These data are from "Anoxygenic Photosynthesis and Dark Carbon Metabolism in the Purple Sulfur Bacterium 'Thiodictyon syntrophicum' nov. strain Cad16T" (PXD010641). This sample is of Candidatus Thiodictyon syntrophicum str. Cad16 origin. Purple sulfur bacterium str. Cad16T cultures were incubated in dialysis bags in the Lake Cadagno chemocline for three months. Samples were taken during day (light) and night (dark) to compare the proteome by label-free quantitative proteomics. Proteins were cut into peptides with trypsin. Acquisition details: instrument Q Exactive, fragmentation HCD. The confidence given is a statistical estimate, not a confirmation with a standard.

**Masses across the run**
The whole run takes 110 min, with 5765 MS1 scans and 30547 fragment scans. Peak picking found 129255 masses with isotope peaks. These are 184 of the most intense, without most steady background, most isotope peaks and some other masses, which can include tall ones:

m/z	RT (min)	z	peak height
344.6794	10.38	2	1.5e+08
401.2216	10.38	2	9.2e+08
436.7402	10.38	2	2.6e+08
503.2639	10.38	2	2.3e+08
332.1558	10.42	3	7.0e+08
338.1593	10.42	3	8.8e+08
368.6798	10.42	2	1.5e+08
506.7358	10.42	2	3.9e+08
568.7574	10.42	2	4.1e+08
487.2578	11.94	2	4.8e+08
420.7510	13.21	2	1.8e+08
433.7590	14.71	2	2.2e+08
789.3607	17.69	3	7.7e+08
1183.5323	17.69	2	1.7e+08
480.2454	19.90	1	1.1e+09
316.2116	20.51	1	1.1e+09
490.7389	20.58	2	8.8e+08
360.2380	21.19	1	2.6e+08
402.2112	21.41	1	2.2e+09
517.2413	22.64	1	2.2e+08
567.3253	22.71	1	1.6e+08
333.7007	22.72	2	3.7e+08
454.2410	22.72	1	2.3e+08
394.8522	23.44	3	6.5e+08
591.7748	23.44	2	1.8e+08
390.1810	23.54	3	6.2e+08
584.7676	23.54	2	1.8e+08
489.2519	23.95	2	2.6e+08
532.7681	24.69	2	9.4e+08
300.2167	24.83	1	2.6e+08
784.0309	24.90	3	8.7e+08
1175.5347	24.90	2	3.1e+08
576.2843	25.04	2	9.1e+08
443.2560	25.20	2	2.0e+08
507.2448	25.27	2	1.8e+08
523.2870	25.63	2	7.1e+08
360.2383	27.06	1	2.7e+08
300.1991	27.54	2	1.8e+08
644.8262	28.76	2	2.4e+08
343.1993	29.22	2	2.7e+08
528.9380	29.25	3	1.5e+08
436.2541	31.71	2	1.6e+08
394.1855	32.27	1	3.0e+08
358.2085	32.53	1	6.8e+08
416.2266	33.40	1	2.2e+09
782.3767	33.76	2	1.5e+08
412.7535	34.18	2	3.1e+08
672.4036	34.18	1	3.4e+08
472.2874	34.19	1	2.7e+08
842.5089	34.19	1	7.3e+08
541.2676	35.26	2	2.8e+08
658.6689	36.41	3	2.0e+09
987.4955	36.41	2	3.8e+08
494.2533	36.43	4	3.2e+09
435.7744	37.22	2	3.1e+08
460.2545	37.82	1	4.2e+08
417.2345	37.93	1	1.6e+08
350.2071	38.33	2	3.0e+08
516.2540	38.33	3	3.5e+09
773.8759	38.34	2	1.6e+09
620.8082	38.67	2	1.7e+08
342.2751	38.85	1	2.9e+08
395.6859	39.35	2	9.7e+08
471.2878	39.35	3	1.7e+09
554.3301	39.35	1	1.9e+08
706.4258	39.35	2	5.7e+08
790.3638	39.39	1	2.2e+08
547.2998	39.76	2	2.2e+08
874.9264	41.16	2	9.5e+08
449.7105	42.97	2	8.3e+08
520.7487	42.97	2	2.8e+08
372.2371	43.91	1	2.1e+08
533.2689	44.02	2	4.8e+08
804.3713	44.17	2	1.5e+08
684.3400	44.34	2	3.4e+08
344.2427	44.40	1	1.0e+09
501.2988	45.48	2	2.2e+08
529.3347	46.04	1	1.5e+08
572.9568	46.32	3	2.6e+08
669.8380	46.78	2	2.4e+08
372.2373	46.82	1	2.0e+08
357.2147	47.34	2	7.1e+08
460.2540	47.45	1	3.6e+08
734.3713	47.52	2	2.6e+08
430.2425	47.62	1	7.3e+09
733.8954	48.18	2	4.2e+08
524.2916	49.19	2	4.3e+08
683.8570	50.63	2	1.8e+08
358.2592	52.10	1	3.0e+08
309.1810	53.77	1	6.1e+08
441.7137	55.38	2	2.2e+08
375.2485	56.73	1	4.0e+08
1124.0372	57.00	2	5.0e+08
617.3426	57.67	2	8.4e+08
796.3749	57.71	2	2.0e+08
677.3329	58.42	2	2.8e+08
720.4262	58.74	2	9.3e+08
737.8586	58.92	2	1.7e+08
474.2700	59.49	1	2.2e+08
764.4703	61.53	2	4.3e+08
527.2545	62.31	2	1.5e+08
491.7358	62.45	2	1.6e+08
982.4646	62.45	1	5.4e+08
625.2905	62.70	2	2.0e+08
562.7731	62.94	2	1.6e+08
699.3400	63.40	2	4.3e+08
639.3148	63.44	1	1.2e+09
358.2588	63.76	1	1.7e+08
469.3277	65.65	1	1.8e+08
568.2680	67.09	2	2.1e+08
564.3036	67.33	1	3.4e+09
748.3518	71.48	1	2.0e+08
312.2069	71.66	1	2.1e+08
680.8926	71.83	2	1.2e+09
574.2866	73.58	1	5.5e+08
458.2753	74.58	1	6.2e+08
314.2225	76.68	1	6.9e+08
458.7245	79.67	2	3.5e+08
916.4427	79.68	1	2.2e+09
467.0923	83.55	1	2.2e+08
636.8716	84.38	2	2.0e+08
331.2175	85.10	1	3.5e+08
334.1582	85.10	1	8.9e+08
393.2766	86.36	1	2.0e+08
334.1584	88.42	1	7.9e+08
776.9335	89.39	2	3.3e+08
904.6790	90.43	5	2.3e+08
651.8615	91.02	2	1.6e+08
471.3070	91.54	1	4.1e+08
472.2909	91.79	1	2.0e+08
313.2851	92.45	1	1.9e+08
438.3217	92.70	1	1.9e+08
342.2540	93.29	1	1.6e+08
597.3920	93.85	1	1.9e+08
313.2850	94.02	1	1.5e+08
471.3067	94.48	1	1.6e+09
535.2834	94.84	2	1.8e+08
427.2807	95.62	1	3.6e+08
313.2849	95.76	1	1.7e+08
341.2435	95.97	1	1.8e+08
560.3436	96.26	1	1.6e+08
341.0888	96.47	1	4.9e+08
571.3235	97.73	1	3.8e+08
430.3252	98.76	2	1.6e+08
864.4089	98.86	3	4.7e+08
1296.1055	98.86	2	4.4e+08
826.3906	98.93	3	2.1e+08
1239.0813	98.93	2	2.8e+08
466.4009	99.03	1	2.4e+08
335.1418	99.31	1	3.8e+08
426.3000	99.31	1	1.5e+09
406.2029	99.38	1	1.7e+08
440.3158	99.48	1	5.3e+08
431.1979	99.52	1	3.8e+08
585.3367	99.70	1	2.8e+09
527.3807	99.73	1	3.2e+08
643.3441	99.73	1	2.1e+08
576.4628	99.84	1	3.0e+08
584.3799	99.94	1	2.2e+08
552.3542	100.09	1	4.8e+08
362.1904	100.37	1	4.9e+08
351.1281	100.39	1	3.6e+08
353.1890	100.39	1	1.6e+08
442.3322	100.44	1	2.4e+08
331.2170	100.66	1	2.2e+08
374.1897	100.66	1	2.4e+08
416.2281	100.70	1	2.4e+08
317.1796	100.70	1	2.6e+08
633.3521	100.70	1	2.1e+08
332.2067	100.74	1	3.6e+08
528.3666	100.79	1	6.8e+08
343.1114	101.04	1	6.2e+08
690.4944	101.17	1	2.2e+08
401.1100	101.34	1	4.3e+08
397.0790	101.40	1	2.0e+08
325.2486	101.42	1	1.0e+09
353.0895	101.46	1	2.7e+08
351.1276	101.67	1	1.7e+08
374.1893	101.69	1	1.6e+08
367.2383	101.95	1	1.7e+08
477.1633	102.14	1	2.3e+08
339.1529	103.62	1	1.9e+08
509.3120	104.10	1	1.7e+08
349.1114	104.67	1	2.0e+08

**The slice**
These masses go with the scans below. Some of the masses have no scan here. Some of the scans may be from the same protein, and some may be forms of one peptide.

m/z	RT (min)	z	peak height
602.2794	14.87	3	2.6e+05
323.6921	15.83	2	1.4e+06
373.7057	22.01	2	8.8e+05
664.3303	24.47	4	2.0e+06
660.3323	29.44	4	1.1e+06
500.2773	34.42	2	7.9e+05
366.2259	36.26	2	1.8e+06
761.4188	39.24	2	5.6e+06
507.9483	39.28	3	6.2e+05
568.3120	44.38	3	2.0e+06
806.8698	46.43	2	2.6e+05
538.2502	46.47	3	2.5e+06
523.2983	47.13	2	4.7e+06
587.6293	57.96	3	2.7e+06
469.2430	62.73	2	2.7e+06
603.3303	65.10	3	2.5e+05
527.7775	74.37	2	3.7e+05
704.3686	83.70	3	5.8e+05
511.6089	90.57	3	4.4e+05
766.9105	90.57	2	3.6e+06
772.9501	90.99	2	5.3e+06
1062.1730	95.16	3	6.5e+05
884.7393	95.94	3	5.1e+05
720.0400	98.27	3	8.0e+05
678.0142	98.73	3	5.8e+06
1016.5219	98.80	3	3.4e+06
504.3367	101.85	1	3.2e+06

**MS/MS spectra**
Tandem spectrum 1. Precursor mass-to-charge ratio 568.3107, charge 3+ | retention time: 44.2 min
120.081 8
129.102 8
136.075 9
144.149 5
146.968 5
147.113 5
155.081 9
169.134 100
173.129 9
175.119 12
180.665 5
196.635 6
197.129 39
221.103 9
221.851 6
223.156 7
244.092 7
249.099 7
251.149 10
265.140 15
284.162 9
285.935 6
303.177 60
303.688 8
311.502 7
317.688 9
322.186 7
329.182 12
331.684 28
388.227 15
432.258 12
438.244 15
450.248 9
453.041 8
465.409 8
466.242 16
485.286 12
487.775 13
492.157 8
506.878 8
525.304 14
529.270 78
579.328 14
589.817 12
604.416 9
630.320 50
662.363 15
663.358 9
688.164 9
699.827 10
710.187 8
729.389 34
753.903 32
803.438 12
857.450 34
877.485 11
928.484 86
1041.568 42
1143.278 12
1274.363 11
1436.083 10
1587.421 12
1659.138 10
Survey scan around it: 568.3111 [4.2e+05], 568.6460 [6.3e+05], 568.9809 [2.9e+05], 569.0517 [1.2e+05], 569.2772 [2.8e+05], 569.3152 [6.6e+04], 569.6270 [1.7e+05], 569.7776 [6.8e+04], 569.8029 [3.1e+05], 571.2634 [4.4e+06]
Match: PVSLQHLAQVTPEQR (near certain, 99%)
Marked peaks: 169.134: a2, 928.484: y8, 529.270: y4, 303.177: y2, 630.320: y5, 1041.568: y9, 197.129: b2, 857.450: y7, 729.389: y6, 753.903: y13++, 331.684: b6++, 466.242: int. SLQH, 662.363: b6, 388.227: b7++, 265.140: y4++, 525.304: b5, 487.775: b9++, 329.182: int. SLQ, 803.438: y14++, 175.119: y1, 589.817: y10++, 251.149: int. HL, 284.162: b3, 450.248: int. QHLA, 322.186: int. HLA, 223.156: int. HL-CO

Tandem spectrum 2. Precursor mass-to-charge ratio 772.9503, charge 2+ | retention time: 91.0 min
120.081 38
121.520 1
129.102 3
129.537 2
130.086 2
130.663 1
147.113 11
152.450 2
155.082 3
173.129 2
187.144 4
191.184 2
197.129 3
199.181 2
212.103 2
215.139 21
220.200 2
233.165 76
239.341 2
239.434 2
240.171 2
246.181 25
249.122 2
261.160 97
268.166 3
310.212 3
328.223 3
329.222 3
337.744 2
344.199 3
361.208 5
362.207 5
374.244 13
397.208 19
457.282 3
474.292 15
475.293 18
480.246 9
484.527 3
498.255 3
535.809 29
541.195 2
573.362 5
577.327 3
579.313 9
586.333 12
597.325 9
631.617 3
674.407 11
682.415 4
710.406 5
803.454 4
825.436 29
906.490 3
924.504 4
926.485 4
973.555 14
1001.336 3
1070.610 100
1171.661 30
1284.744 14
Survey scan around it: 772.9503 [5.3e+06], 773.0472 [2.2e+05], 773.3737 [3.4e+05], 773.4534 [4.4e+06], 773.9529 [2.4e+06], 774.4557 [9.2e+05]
Match: FLITPGLETVIDVK (near certain, 99%)
Marked peaks: 1070.610: y10, 261.160: b2, 233.165: a2, 120.081: immonium F, 1171.661: y11, 535.809: y10++, 246.181: y2, 215.139: int. IT, 397.208: int. PGLE, 475.293: b4, 474.292: y4, 1284.744: y12, 973.555: y9, 374.244: b3, 586.333: y11++, 147.113: y1, 674.407: y6, 597.325: int. PGLETV, 361.208: y3, 573.362: y5, 803.454: y7, 187.144: int. IT-CO, 457.282: b4-H2O, 498.255: int. PGLET, 129.102: y1-H2O, 197.129: int. IT-H2O, 328.223: int. LIT, 268.166: int. PGL, 310.212: int. LIT-H2O, 577.327: y11-H2O++, 155.082: int. PG, 130.086: y1-NH3

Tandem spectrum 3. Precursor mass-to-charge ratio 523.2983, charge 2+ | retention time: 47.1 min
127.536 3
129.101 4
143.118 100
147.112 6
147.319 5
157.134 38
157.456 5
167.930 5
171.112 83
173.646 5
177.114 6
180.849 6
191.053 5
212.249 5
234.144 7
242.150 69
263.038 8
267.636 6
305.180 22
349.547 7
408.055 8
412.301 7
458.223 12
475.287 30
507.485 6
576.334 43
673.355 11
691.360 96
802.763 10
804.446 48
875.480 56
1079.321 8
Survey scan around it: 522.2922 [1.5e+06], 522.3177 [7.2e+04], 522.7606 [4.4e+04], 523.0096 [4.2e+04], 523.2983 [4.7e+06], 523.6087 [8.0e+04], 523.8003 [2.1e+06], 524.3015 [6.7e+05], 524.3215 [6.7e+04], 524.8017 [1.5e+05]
Match: GLAIDTGLASK (near certain, 99%)
Marked peaks: 143.118: a2, 691.360: y7, 171.112: b2, 242.150: b3, 875.480: y9, 804.446: y8, 576.334: y6, 475.287: y5, 305.180: y3, 673.355: y7-H2O, 234.144: y2, 147.112: y1, 129.101: y1-H2O

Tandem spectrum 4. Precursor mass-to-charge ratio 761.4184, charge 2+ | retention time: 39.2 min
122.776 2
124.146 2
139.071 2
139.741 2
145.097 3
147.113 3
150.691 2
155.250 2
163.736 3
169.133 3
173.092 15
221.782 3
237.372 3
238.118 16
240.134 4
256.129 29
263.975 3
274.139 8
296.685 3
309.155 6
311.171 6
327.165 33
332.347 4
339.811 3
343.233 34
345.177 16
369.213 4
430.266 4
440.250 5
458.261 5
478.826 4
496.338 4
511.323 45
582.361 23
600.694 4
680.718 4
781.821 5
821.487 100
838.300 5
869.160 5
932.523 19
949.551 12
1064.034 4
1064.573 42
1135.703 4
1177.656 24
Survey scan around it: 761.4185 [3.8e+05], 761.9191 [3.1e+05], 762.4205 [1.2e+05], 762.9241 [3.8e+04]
Match: ATTALDQPAAAPAPVK (near certain, 99%)
Marked peaks: 821.487: y9, 511.323: y5, 1064.573: y11, 343.233: y3, 327.165: b4-H2O, 256.129: b3-H2O, 1177.656: y12, 582.361: y6, 932.523: y10-NH3, 345.177: b4, 173.092: b2, 949.551: y10, 274.139: b3, 311.171: int. PAAA, 440.250: b5-H2O, 458.261: b5, 430.266: a5, 240.134: int. PAA, 145.097: a2, 147.113: y1

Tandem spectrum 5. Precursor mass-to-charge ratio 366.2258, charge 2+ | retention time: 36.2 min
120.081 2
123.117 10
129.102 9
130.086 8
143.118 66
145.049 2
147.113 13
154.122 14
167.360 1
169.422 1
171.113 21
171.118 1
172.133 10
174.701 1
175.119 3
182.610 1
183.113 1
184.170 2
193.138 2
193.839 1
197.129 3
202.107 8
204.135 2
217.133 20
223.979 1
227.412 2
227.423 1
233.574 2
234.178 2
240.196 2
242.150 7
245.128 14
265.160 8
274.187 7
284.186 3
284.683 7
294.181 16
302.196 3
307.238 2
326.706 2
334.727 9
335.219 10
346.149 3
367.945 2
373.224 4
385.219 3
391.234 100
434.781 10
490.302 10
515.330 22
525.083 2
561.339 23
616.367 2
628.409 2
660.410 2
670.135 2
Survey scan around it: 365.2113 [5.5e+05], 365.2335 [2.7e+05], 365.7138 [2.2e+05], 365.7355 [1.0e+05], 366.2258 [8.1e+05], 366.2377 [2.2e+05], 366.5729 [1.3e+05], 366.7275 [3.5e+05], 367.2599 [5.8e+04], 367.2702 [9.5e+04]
Match: AVAVPFK (near certain, 99%)
Marked peaks: 391.234: y3, 143.118: a2, 561.339: y5, 171.113: b2, 217.133: int. PF-CO, 294.181: y2, 245.128: int. PF, 147.113: y1, 490.302: y4, 129.102: y1-H2O, 130.086: y1-NH3, 242.150: b3, 373.224: y3-H2O, 197.129: int. VP, 120.081: immonium F, 660.410: y6

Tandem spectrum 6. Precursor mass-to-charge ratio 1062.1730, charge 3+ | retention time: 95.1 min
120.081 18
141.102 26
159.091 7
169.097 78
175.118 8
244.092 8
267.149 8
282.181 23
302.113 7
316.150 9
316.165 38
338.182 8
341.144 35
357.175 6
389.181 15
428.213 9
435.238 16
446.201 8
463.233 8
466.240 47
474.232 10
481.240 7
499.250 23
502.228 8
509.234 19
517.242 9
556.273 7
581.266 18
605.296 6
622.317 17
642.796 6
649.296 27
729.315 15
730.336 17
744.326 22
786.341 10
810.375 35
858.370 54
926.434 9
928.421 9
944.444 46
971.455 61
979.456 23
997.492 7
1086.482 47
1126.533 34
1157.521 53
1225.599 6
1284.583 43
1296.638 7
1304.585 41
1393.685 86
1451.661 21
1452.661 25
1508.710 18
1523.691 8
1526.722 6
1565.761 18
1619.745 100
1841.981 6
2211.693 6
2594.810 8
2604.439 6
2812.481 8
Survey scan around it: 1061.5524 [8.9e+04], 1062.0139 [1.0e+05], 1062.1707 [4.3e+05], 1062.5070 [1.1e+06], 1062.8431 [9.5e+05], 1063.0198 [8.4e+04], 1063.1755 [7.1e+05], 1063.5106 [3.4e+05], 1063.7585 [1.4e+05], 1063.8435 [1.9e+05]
Match: AGDLAAGPYQPDQPALPAFFADLNYDQYR (near certain, 99%)
Marked peaks: 1619.745: y13, 169.097: int. PA, 971.455: y7, 858.370: y6, 1157.521: y9, 1086.482: y8, 466.240: y3, 944.444: b10, 1284.583: b13, 1304.585: y10, 316.165: int. PAF, 341.144: int. QPD, 810.375: y13++, 649.296: int. PAFFAD, 141.102: int. PA-CO, 1452.661: b15, 499.250: b6, 282.181: int. PAL, 744.326: y5, 1451.661: y11, 509.234: int. PDQPA, 120.081: immonium F, 581.266: y4, 1565.761: b16, 622.317: int. PDQPAL, 389.181: int. PYQ, 729.315: int. PYQPDQ, 428.213: b5, 926.434: b10-H2O, 446.201: int. GPYQ, 463.233: int. PAFF, 244.092: b3, 175.118: y1, 338.182: y2, 481.240: b6-H2O, 556.273: b7, 357.175: b4

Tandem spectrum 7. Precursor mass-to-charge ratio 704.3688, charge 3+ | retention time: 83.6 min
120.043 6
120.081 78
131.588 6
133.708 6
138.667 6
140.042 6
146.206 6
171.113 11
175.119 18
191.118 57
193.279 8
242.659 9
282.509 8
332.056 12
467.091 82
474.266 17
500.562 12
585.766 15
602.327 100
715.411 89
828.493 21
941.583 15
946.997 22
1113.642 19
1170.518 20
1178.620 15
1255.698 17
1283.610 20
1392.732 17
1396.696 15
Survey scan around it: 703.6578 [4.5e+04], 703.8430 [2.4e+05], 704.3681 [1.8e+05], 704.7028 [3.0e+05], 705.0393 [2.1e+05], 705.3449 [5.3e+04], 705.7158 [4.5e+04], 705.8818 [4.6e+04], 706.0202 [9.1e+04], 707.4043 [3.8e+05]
Match: AFNDTLGHAAGDLLLQEVAR (near certain, 99%)
Marked peaks: 602.327: y5, 715.411: y6, 120.081: immonium F, 191.118: a2, 946.997: y18++, 828.493: y7, 1283.610: b13, 1170.518: b12, 1113.642: y10, 175.119: y1, 474.266: y4, 1255.698: y12, 585.766: b12++, 1396.696: b14, 941.583: y8, 171.113: int. LG

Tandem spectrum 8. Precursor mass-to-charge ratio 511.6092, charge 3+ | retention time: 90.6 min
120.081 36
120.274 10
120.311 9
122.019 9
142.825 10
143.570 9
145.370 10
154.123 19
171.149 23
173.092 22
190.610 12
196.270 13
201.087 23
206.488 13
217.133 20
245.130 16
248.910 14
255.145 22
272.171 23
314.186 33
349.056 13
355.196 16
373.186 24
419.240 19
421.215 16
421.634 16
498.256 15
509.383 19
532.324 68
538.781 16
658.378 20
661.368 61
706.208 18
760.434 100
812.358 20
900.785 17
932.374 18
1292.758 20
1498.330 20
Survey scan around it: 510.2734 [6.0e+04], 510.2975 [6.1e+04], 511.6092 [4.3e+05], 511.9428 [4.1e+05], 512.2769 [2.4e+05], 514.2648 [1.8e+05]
Match: AESLPFQVELFPR (near certain, 99%)
Marked peaks: 760.434: y6, 532.324: y4, 661.368: y5, 120.081: immonium F, 373.186: int. PFQ, 201.087: b2, 272.171: y2, 173.092: a2, 255.145: y2-NH3, 217.133: int. PF-CO, 419.240: y3, 245.130: int. PF, 498.256: b5

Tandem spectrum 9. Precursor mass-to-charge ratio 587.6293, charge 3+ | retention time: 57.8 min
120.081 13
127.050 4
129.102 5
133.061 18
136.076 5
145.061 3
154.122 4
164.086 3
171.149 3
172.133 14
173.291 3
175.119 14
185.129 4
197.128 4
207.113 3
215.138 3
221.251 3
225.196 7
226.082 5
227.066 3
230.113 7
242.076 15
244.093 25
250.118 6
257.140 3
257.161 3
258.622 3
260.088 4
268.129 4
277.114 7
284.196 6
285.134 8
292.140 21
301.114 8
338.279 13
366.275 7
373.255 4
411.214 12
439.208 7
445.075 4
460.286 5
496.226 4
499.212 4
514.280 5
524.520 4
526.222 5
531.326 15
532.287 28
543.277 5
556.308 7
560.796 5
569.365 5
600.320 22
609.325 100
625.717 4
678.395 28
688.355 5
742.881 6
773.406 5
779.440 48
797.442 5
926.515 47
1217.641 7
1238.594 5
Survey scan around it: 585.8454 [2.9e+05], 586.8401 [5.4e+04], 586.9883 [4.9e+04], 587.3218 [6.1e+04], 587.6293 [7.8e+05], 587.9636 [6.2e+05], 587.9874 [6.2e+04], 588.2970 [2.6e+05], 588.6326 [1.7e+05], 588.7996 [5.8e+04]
Match: GSDQGVPGHFTFASVVR (near certain, 99%)
Marked peaks: 609.325: y11++, 779.440: y7, 926.515: y8, 678.395: y6, 532.287: y9++, 244.093: int. DQ, 600.320: y11-H2O++, 292.140: int. PGH, 242.076: b3-H2O, 531.326: y5, 175.119: y1, 120.081: immonium F, 301.114: int. DQG, 285.134: int. HF, 439.208: int. PGHF, 1217.641: y11, 742.881: y14-NH3++, 560.796: y10++, 460.286: y4, 526.222: b6-H2O, 260.088: b3, 197.128: int. VP, 373.255: y3, 127.050: b2-H2O, 145.061: b2, 257.161: y2-NH3, 257.140: int. HF-CO

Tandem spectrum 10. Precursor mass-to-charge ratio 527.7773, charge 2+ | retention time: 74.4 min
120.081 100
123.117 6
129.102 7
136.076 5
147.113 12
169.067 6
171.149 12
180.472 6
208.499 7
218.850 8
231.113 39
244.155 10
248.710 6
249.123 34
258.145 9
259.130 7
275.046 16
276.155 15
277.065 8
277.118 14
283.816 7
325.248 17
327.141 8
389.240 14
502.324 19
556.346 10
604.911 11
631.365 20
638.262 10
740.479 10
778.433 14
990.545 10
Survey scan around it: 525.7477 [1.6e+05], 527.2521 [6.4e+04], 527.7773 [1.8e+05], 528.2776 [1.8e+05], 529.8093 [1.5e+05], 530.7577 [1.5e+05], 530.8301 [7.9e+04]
Match: EFFEILEK (near certain, 99%)
Marked peaks: 120.081: immonium F, 249.123: a2, 631.365: y5, 502.324: y4, 276.155: y2, 389.240: y3, 277.118: b2, 778.433: y6, 147.113: y1, 258.145: y2-H2O, 259.130: y2-NH3, 129.102: y1-H2O

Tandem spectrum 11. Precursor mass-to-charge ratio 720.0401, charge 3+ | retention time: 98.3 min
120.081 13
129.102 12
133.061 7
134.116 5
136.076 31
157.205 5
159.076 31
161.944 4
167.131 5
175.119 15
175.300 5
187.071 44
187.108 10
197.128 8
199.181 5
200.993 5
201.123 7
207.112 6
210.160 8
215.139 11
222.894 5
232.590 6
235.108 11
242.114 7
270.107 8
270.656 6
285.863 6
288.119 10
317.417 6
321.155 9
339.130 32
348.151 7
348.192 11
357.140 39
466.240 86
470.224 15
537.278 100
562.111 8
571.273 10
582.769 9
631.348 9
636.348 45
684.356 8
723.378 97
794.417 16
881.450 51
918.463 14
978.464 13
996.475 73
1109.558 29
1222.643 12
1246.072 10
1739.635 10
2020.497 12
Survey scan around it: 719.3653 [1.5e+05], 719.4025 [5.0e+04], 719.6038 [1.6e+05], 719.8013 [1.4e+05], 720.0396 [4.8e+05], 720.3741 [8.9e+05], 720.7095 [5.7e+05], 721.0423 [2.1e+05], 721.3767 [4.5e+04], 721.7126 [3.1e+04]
Match: DATSITIYALLDSASVAGAYR (near certain, 99%)
Marked peaks: 537.278: y5, 723.378: y7, 466.240: y4, 996.475: y10, 881.450: y9, 636.348: y6, 187.071: b2, 357.140: b4-H2O, 159.076: a2, 136.076: immonium Y, 1109.558: y11, 794.417: y8, 470.224: b5-H2O, 175.119: y1, 918.463: b9-H2O, 978.464: y10-H2O, 1222.643: y12, 348.192: int. IYA, 235.108: int. YA, 215.139: int. IT, 187.108: int. SV, 288.119: b3, 571.273: b6-H2O, 321.155: y2-NH3, 197.128: int. IT-H2O, 684.356: b7-H2O, 270.107: b3-H2O, 201.123: int. SI, 207.112: int. YA-CO

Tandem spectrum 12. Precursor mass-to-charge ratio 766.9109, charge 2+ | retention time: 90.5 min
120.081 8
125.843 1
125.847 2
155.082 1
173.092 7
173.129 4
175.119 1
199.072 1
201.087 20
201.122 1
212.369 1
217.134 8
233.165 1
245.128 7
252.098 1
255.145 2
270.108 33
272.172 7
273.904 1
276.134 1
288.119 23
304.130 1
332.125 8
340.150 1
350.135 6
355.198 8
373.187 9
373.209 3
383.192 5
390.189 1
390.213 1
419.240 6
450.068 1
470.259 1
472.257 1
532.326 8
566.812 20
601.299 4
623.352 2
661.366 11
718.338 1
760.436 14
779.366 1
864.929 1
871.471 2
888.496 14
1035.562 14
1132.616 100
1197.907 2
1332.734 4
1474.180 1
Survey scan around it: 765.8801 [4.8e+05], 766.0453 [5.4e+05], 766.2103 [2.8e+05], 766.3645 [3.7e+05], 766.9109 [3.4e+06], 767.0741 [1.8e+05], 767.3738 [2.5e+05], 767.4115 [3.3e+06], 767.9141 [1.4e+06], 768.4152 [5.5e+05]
The same neutral mass as scan 8, at another charge and at about the same time. Shared peaks include that scan's b2, y2, y3, y4, y5 and y6.
Match: AESLPFQVELFPR (near certain, 99%)
Marked peaks: 1132.616: y9, 270.108: b3-H2O, 288.119: b3, 201.087: b2, 566.812: y9++, 760.436: y6, 888.496: y7, 1035.562: y8, 661.366: y5, 373.187: int. PFQ, 120.081: immonium F, 532.326: y4, 217.134: int. PF-CO, 272.172: y2, 173.092: a2, 245.128: int. PF, 419.240: y3, 383.192: b4-H2O, 601.299: int. PFQVE, 173.129: int. SL-CO, 1332.734: y11, 623.352: y10++, 871.471: y7-NH3, 255.145: y2-NH3, 472.257: int. PFQV, 175.119: y1, 201.122: int. SL, 276.134: int. FQ, 470.259: int. QVEL

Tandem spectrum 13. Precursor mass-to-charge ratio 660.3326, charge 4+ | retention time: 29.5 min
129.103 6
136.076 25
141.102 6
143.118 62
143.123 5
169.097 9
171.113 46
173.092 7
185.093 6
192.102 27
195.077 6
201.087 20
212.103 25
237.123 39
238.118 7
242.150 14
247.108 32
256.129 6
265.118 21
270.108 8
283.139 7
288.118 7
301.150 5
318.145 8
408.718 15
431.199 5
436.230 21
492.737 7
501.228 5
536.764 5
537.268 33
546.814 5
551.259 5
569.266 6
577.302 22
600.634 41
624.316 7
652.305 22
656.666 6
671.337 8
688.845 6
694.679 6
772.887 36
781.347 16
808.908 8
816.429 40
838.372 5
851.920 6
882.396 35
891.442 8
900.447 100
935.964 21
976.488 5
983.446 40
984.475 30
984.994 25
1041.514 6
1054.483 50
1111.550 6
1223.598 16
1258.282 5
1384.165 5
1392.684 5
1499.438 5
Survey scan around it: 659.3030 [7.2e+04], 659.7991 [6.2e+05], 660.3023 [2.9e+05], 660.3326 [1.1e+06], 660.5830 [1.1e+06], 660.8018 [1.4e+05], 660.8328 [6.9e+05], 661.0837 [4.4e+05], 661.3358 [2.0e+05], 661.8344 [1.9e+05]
Match: AVAESVNPAPSAPAHQSAHPAAPTMTK (very likely, 90%)
Marked peaks: 900.447: y18++, 143.118: a2, 171.113: b2, 600.634: y18+++, 816.429: y8, 772.887: y15++, 212.103: int. NP, 577.302: y5, 935.964: y19++, 201.087: int. AE, 408.718: y8++, 242.150: b3, 169.097: int. PA, 270.108: int. AES-H2O, 891.442: y18-H2O++, 671.337: b7, 288.118: int. AES, 173.092: int. AE-CO, 238.118: int. APS-H2O, 283.139: int. NPA, 624.316: y19+++, 256.129: int. APS, 1041.514: y21++, 851.920: y17++, 185.093: int. PS, 656.666: y20+++, 141.102: int. PA-CO, 694.679: y21+++, 688.845: y13++, 129.103: y1-H2O, 1111.550: y11, 301.150: int. SVN, 431.199: int. PTMT

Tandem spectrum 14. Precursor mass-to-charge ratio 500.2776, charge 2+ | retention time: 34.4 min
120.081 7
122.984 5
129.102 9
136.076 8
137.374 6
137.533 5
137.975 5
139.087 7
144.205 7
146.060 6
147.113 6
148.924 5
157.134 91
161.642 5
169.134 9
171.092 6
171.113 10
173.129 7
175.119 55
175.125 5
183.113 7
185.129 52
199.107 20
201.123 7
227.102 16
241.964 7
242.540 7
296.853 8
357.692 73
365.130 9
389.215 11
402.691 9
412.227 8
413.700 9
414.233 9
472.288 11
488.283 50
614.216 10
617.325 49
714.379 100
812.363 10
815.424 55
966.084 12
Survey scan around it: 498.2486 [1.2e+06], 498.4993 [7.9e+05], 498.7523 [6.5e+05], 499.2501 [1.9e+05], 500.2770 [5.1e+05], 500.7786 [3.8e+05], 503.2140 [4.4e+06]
Match: AITPEVVDR (likely, 80%) / ALTPEELAR (long shot, 20%)
The fragments do not clearly separate these candidates.
Marked peaks, assuming the first: 714.379: y6, 157.134: a2, 357.692: y6++, 815.424: y7, 175.119: y1, 185.129: b2, 488.283: y4, 617.325: y5, 199.107: int. TP, 227.102: int. PE, 389.215: y3, 171.113: int. TP-CO

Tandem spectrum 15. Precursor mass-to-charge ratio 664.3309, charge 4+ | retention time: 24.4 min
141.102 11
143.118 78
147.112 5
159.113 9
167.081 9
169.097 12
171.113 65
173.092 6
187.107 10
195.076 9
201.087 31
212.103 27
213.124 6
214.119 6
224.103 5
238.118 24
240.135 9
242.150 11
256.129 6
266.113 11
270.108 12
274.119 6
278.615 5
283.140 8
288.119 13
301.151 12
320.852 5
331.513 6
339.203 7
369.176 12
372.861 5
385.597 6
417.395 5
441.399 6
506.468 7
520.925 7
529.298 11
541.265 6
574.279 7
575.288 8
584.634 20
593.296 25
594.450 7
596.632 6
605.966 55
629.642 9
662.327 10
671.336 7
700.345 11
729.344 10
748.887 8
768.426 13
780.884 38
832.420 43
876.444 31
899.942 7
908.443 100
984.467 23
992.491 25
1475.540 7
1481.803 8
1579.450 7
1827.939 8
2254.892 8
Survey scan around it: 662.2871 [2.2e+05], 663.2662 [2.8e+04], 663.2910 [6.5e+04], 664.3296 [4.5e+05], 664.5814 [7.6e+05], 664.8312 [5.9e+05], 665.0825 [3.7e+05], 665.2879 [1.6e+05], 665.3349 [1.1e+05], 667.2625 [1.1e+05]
Compared with scan 13, the neutral mass is about 15.99 Da heavier. Shared peaks include scan 13's b2, b3 and b7. Shifted by that mass, divided by the ion's charge: that scan's y5 to 593.296, y8 to 832.420, y15++ to 780.884, y18++ to 908.443, y18+++ to 605.966.
Match: AVAESVNPAPSAPAHQSAHPAAPTM[+15.9949]TK (very likely, 90%)
Marked peaks: 908.443: y18++, 143.118: a2, 171.113: b2, 605.966: y18+++, 832.420: y8, 780.884: y15++, 876.444: y18-CH4SO++, 201.087: int. AE, 212.103: int. NP, 593.296: y5, 992.491: y20++, 238.118: int. APS-H2O, 288.119: int. AES, 768.426: y8-CH4SO, 270.108: int. AES-H2O, 169.097: int. PA, 301.151: int. SVN, 242.150: b3, 529.298: y5-CH4SO, 141.102: int. PA-CO, 187.107: int. SV, 240.135: int. APA, 159.113: int. SV-CO, 629.642: y19+++, 283.140: int. NPA, 575.288: y5-H2O, 748.887: y15-CH4SO++, 671.336: b7, 520.925: y15+++, 173.092: int. AE-CO, 214.119: int. VN, 256.129: int. APS, 147.112: y1

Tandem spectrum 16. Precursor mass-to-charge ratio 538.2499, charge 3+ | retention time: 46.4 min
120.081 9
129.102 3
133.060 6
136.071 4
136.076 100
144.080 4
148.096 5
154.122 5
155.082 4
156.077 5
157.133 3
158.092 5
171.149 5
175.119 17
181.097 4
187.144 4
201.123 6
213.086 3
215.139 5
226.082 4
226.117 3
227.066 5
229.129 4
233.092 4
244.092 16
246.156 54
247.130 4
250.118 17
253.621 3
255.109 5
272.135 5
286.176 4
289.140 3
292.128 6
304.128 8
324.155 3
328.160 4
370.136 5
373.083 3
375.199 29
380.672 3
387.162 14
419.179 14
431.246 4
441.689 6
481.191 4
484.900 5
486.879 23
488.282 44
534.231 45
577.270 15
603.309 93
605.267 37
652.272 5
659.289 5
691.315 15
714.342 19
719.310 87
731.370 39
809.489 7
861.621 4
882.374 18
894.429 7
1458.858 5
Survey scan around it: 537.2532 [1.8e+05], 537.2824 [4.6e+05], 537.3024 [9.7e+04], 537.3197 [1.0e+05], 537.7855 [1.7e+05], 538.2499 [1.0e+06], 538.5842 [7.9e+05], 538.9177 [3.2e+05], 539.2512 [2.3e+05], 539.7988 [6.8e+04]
Match: DRDFANYQDLEAR (near certain, 99%)
Marked peaks: 136.076: immonium Y, 603.309: y5, 719.310: b6, 246.156: y2, 534.231: b4, 488.282: y4, 731.370: y6, 605.267: b5, 375.199: y3, 714.342: y6-NH3, 882.374: b7, 175.119: y1, 244.092: int. QD, 577.270: a5, 691.315: a6, 387.162: b3, 120.081: immonium F, 894.429: y7, 441.689: b7++, 292.128: int. YQ, 272.135: b2, 158.092: y1-NH3, 370.136: b3-NH3, 255.109: b2-NH3, 229.129: y2-NH3

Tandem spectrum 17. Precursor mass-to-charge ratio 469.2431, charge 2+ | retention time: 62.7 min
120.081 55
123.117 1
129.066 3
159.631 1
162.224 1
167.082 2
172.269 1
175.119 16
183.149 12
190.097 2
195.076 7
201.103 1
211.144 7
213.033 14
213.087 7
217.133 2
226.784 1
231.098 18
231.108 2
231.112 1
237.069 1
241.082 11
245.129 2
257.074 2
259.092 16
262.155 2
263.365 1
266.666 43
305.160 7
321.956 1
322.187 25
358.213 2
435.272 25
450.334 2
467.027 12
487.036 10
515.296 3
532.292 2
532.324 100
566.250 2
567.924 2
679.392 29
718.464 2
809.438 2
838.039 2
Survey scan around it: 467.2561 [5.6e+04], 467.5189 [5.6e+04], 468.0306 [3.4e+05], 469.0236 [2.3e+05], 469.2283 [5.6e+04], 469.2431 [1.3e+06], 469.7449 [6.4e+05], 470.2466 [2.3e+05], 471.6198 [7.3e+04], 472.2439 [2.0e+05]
Match: EEFPIFR (near certain, 99%)
Marked peaks: 532.324: y4, 120.081: immonium F, 266.666: y4++, 679.392: y5, 435.272: y3, 322.187: y2, 231.098: a2, 259.092: b2, 175.119: y1, 183.149: int. PI-CO, 241.082: b2-H2O, 211.144: int. PI, 305.160: y2-NH3, 515.296: y4-NH3, 358.213: int. FPI, 217.133: int. FP-CO, 245.129: int. FP

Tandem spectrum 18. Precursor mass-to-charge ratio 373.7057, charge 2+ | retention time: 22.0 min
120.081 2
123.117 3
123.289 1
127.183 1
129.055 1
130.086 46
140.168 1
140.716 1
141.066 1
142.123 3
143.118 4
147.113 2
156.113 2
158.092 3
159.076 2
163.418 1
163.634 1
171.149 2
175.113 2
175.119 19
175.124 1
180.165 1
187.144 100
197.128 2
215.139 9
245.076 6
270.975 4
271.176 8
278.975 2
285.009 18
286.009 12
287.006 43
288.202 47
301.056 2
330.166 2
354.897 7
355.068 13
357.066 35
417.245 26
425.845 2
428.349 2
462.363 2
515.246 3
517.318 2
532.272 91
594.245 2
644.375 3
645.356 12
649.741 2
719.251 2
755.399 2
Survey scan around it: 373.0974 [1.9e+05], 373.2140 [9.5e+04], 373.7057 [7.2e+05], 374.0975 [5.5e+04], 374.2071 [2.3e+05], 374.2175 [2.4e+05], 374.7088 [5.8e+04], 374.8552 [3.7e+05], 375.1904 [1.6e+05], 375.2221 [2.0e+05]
Match: not identified

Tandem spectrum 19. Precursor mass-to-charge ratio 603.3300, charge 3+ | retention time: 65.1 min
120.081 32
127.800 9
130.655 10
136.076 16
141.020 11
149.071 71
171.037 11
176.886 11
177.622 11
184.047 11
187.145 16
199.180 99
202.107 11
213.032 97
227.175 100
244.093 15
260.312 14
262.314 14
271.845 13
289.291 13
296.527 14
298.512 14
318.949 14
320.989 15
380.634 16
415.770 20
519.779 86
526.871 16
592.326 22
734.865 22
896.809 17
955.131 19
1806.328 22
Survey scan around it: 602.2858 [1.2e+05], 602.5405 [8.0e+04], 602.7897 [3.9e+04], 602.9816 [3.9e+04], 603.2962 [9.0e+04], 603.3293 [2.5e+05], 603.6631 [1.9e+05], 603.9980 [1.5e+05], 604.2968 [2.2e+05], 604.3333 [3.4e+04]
Match: ILIIDDSPANIHIM[+15.9949]AR (toss-up, 60%)
Marked peaks: 227.175: b2, 199.180: a2, 519.779: y9++, 734.865: y13++

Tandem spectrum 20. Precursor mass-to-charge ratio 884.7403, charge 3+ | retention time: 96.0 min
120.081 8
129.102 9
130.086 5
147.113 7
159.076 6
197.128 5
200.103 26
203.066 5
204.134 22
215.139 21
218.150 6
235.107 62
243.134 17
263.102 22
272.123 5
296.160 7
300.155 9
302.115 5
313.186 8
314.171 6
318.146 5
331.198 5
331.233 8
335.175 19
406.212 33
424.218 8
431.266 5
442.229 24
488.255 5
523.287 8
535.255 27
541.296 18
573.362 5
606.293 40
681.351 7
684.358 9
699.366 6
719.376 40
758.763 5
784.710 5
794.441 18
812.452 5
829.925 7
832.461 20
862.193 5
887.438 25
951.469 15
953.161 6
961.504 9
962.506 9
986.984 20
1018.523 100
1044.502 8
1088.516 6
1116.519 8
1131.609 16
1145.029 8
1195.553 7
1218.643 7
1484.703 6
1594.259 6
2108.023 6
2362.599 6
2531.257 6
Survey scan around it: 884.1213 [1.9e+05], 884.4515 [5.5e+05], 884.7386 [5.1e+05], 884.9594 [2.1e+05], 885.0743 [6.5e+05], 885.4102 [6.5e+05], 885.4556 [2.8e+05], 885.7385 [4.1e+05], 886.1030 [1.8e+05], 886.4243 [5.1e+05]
Match: DFTGGSDAQDWADAEREIDELLAK (near certain, 99%)
Marked peaks: 235.107: a2, 887.438: y15++, 263.102: b2, 986.984: y17++, 951.469: y16++, 129.102: y1-H2O, 331.233: y3, 1116.519: y20++, 1145.029: y21++, 1044.502: y18++, 120.081: immonium F, 147.113: y1, 1195.553: y22++, 829.925: y14++, 218.150: y2, 573.362: y5, 130.086: y1-NH3

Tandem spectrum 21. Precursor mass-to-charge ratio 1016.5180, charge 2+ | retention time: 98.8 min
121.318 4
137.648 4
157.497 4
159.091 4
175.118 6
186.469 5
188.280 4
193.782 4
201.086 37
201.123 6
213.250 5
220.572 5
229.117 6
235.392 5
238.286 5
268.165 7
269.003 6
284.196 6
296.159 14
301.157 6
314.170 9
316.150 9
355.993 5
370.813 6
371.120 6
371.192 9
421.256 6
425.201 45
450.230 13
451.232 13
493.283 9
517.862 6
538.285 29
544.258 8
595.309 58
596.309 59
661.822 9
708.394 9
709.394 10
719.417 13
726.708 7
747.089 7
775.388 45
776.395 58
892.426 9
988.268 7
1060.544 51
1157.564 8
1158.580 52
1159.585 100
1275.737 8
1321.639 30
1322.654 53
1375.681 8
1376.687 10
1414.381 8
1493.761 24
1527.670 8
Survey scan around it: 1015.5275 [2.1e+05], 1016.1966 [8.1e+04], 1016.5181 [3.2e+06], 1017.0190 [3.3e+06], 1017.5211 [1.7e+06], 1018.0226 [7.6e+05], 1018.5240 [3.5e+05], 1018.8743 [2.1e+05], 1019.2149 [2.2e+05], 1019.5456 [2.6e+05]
Match: DLSEVLSEVPEDLGFAGVR (very likely, 90%)
Marked peaks: 1060.544: y10, 719.417: y7, 1376.687: y13 iso1, 316.150: b3, 544.258: b5, 1375.681: y13, 201.123: a2, 229.117: b2, 175.118: y1

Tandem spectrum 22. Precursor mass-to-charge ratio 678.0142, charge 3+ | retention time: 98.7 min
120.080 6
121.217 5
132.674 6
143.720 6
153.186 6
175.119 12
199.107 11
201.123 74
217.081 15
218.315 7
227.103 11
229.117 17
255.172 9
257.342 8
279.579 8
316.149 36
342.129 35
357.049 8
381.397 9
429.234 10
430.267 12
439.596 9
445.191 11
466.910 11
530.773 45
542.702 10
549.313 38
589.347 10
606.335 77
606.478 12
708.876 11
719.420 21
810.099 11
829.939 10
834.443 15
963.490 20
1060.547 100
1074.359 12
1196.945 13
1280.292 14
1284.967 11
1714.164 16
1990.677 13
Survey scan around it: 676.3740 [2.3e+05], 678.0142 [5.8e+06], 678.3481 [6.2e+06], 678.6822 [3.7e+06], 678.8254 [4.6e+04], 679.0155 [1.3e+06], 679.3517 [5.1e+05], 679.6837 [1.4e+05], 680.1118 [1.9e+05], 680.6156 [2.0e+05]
Same neutral mass as scan 21, at another charge and at about the same time. Shared peaks include scan 21's b2, b3, y1, y7 and y10.
Match: DLSEVLSEVPEDLGFAGVR (near certain, 99%)
Marked peaks: 1060.547: y10, 606.335: y6, 201.123: a2, 530.773: y10++, 549.313: y5, 316.149: b3, 342.129: int. PED, 719.420: y7, 963.490: y9, 229.117: b2, 834.443: y8, 217.081: int. SE, 175.119: y1, 445.191: b4, 227.103: int. PE, 199.107: int. PE-CO, 429.234: int. LSEV, 120.080: immonium F

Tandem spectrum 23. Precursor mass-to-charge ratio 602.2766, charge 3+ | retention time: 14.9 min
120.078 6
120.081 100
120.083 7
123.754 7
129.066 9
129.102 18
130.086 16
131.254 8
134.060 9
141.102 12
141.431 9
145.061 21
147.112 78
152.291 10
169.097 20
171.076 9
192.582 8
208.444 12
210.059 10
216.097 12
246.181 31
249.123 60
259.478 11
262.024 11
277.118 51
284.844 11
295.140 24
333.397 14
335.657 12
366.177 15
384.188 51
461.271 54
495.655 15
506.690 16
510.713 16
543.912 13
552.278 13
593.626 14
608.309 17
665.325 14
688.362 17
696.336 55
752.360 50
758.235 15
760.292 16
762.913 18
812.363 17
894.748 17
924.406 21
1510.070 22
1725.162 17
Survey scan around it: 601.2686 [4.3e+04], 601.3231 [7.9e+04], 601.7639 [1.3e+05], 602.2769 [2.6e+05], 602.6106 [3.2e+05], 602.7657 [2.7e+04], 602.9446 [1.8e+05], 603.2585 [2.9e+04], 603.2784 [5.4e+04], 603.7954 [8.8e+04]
Match: not identified

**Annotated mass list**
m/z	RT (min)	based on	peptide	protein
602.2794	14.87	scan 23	not assigned	-
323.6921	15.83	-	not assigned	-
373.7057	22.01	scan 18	not assigned	-
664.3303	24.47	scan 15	AVAESVNPAPSAPAHQSAHPAAPTM[+15.9949]TK	DUF2934 domain-containing protein (A0A2K8UFZ6)
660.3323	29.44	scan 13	AVAESVNPAPSAPAHQSAHPAAPTMTK	DUF2934 domain-containing protein (A0A2K8UFZ6)
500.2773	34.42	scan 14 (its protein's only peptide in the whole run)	AITPEVVDR (uncertain)	ABC transporter (A0A2K8UD36), if the peptide is right (rests on one peptide)
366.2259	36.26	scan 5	AVAVPFK	Glucans biosynthesis protein G (A0A2K8U856)
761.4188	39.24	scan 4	ATTALDQPAAAPAPVK	DUF2934 domain-containing protein (A0A2K8UFZ6)
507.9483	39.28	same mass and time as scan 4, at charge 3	ATTALDQPAAAPAPVK	DUF2934 domain-containing protein (A0A2K8UFZ6)
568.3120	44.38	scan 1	PVSLQHLAQVTPEQR	DUF2934 domain-containing protein (A0A2K8UFZ6)
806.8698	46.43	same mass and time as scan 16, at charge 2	DRDFANYQDLEAR	Glucans biosynthesis protein G (A0A2K8U856)
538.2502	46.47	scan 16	DRDFANYQDLEAR	Glucans biosynthesis protein G (A0A2K8U856)
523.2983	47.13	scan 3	GLAIDTGLASK	Glucans biosynthesis protein G (A0A2K8U856)
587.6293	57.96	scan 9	GSDQGVPGHFTFASVVR	Glucans biosynthesis protein G (A0A2K8U856)
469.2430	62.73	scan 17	EEFPIFR	Glucans biosynthesis protein G (A0A2K8U856)
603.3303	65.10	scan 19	ILIIDDSPANIHIM[+15.9949]AR (uncertain)	Diguanylate cyclase response regulator (A0A2K8U2D4), if the peptide is right
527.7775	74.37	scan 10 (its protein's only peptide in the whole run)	EFFEILEK	Pit accessory protein (A0A2K8U2J7) (rests on one peptide)
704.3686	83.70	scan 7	AFNDTLGHAAGDLLLQEVAR	Diguanylate cyclase response regulator (A0A2K8U2D4)
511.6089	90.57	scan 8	AESLPFQVELFPR	Glucans biosynthesis protein G (A0A2K8U856)
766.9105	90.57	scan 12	AESLPFQVELFPR	Glucans biosynthesis protein G (A0A2K8U856)
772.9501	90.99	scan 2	FLITPGLETVIDVK	Glucans biosynthesis protein G (A0A2K8U856)
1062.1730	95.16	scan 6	AGDLAAGPYQPDQPALPAFFADLNYDQYR	Glucans biosynthesis protein G (A0A2K8U856)
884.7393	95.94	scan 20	DFTGGSDAQDWADAEREIDELLAK	DUF2934 domain-containing protein (A0A2K8UFZ6)
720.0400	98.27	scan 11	DATSITIYALLDSASVAGAYR	Glucans biosynthesis protein G (A0A2K8U856)
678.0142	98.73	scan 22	DLSEVLSEVPEDLGFAGVR	Glucans biosynthesis protein G (A0A2K8U856)
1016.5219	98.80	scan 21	DLSEVLSEVPEDLGFAGVR	Glucans biosynthesis protein G (A0A2K8U856)
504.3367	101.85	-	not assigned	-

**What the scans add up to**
- Scans 1, 4, 13, 15 and 20: 4 peptides of DUF2934 domain-containing protein (THSYN_28270, A0A2K8UFZ6, Candidatus Thiodictyon). These scans cover residues 37-63, 73-88, 118-132 and 148-171 of its 178 residues.
- Scans 2, 3, 5, 6, 8, 9, 11, 12, 16, 17, 21 and 22: 10 peptides of Glucans biosynthesis protein G (THSYN_12895, A0A2K8U856, Candidatus Thiodictyon). These scans cover residues 38-54, 56-84, 97-109, 127-133, 147-165, 203-220, 230-264 and 347-359 of its 532 residues.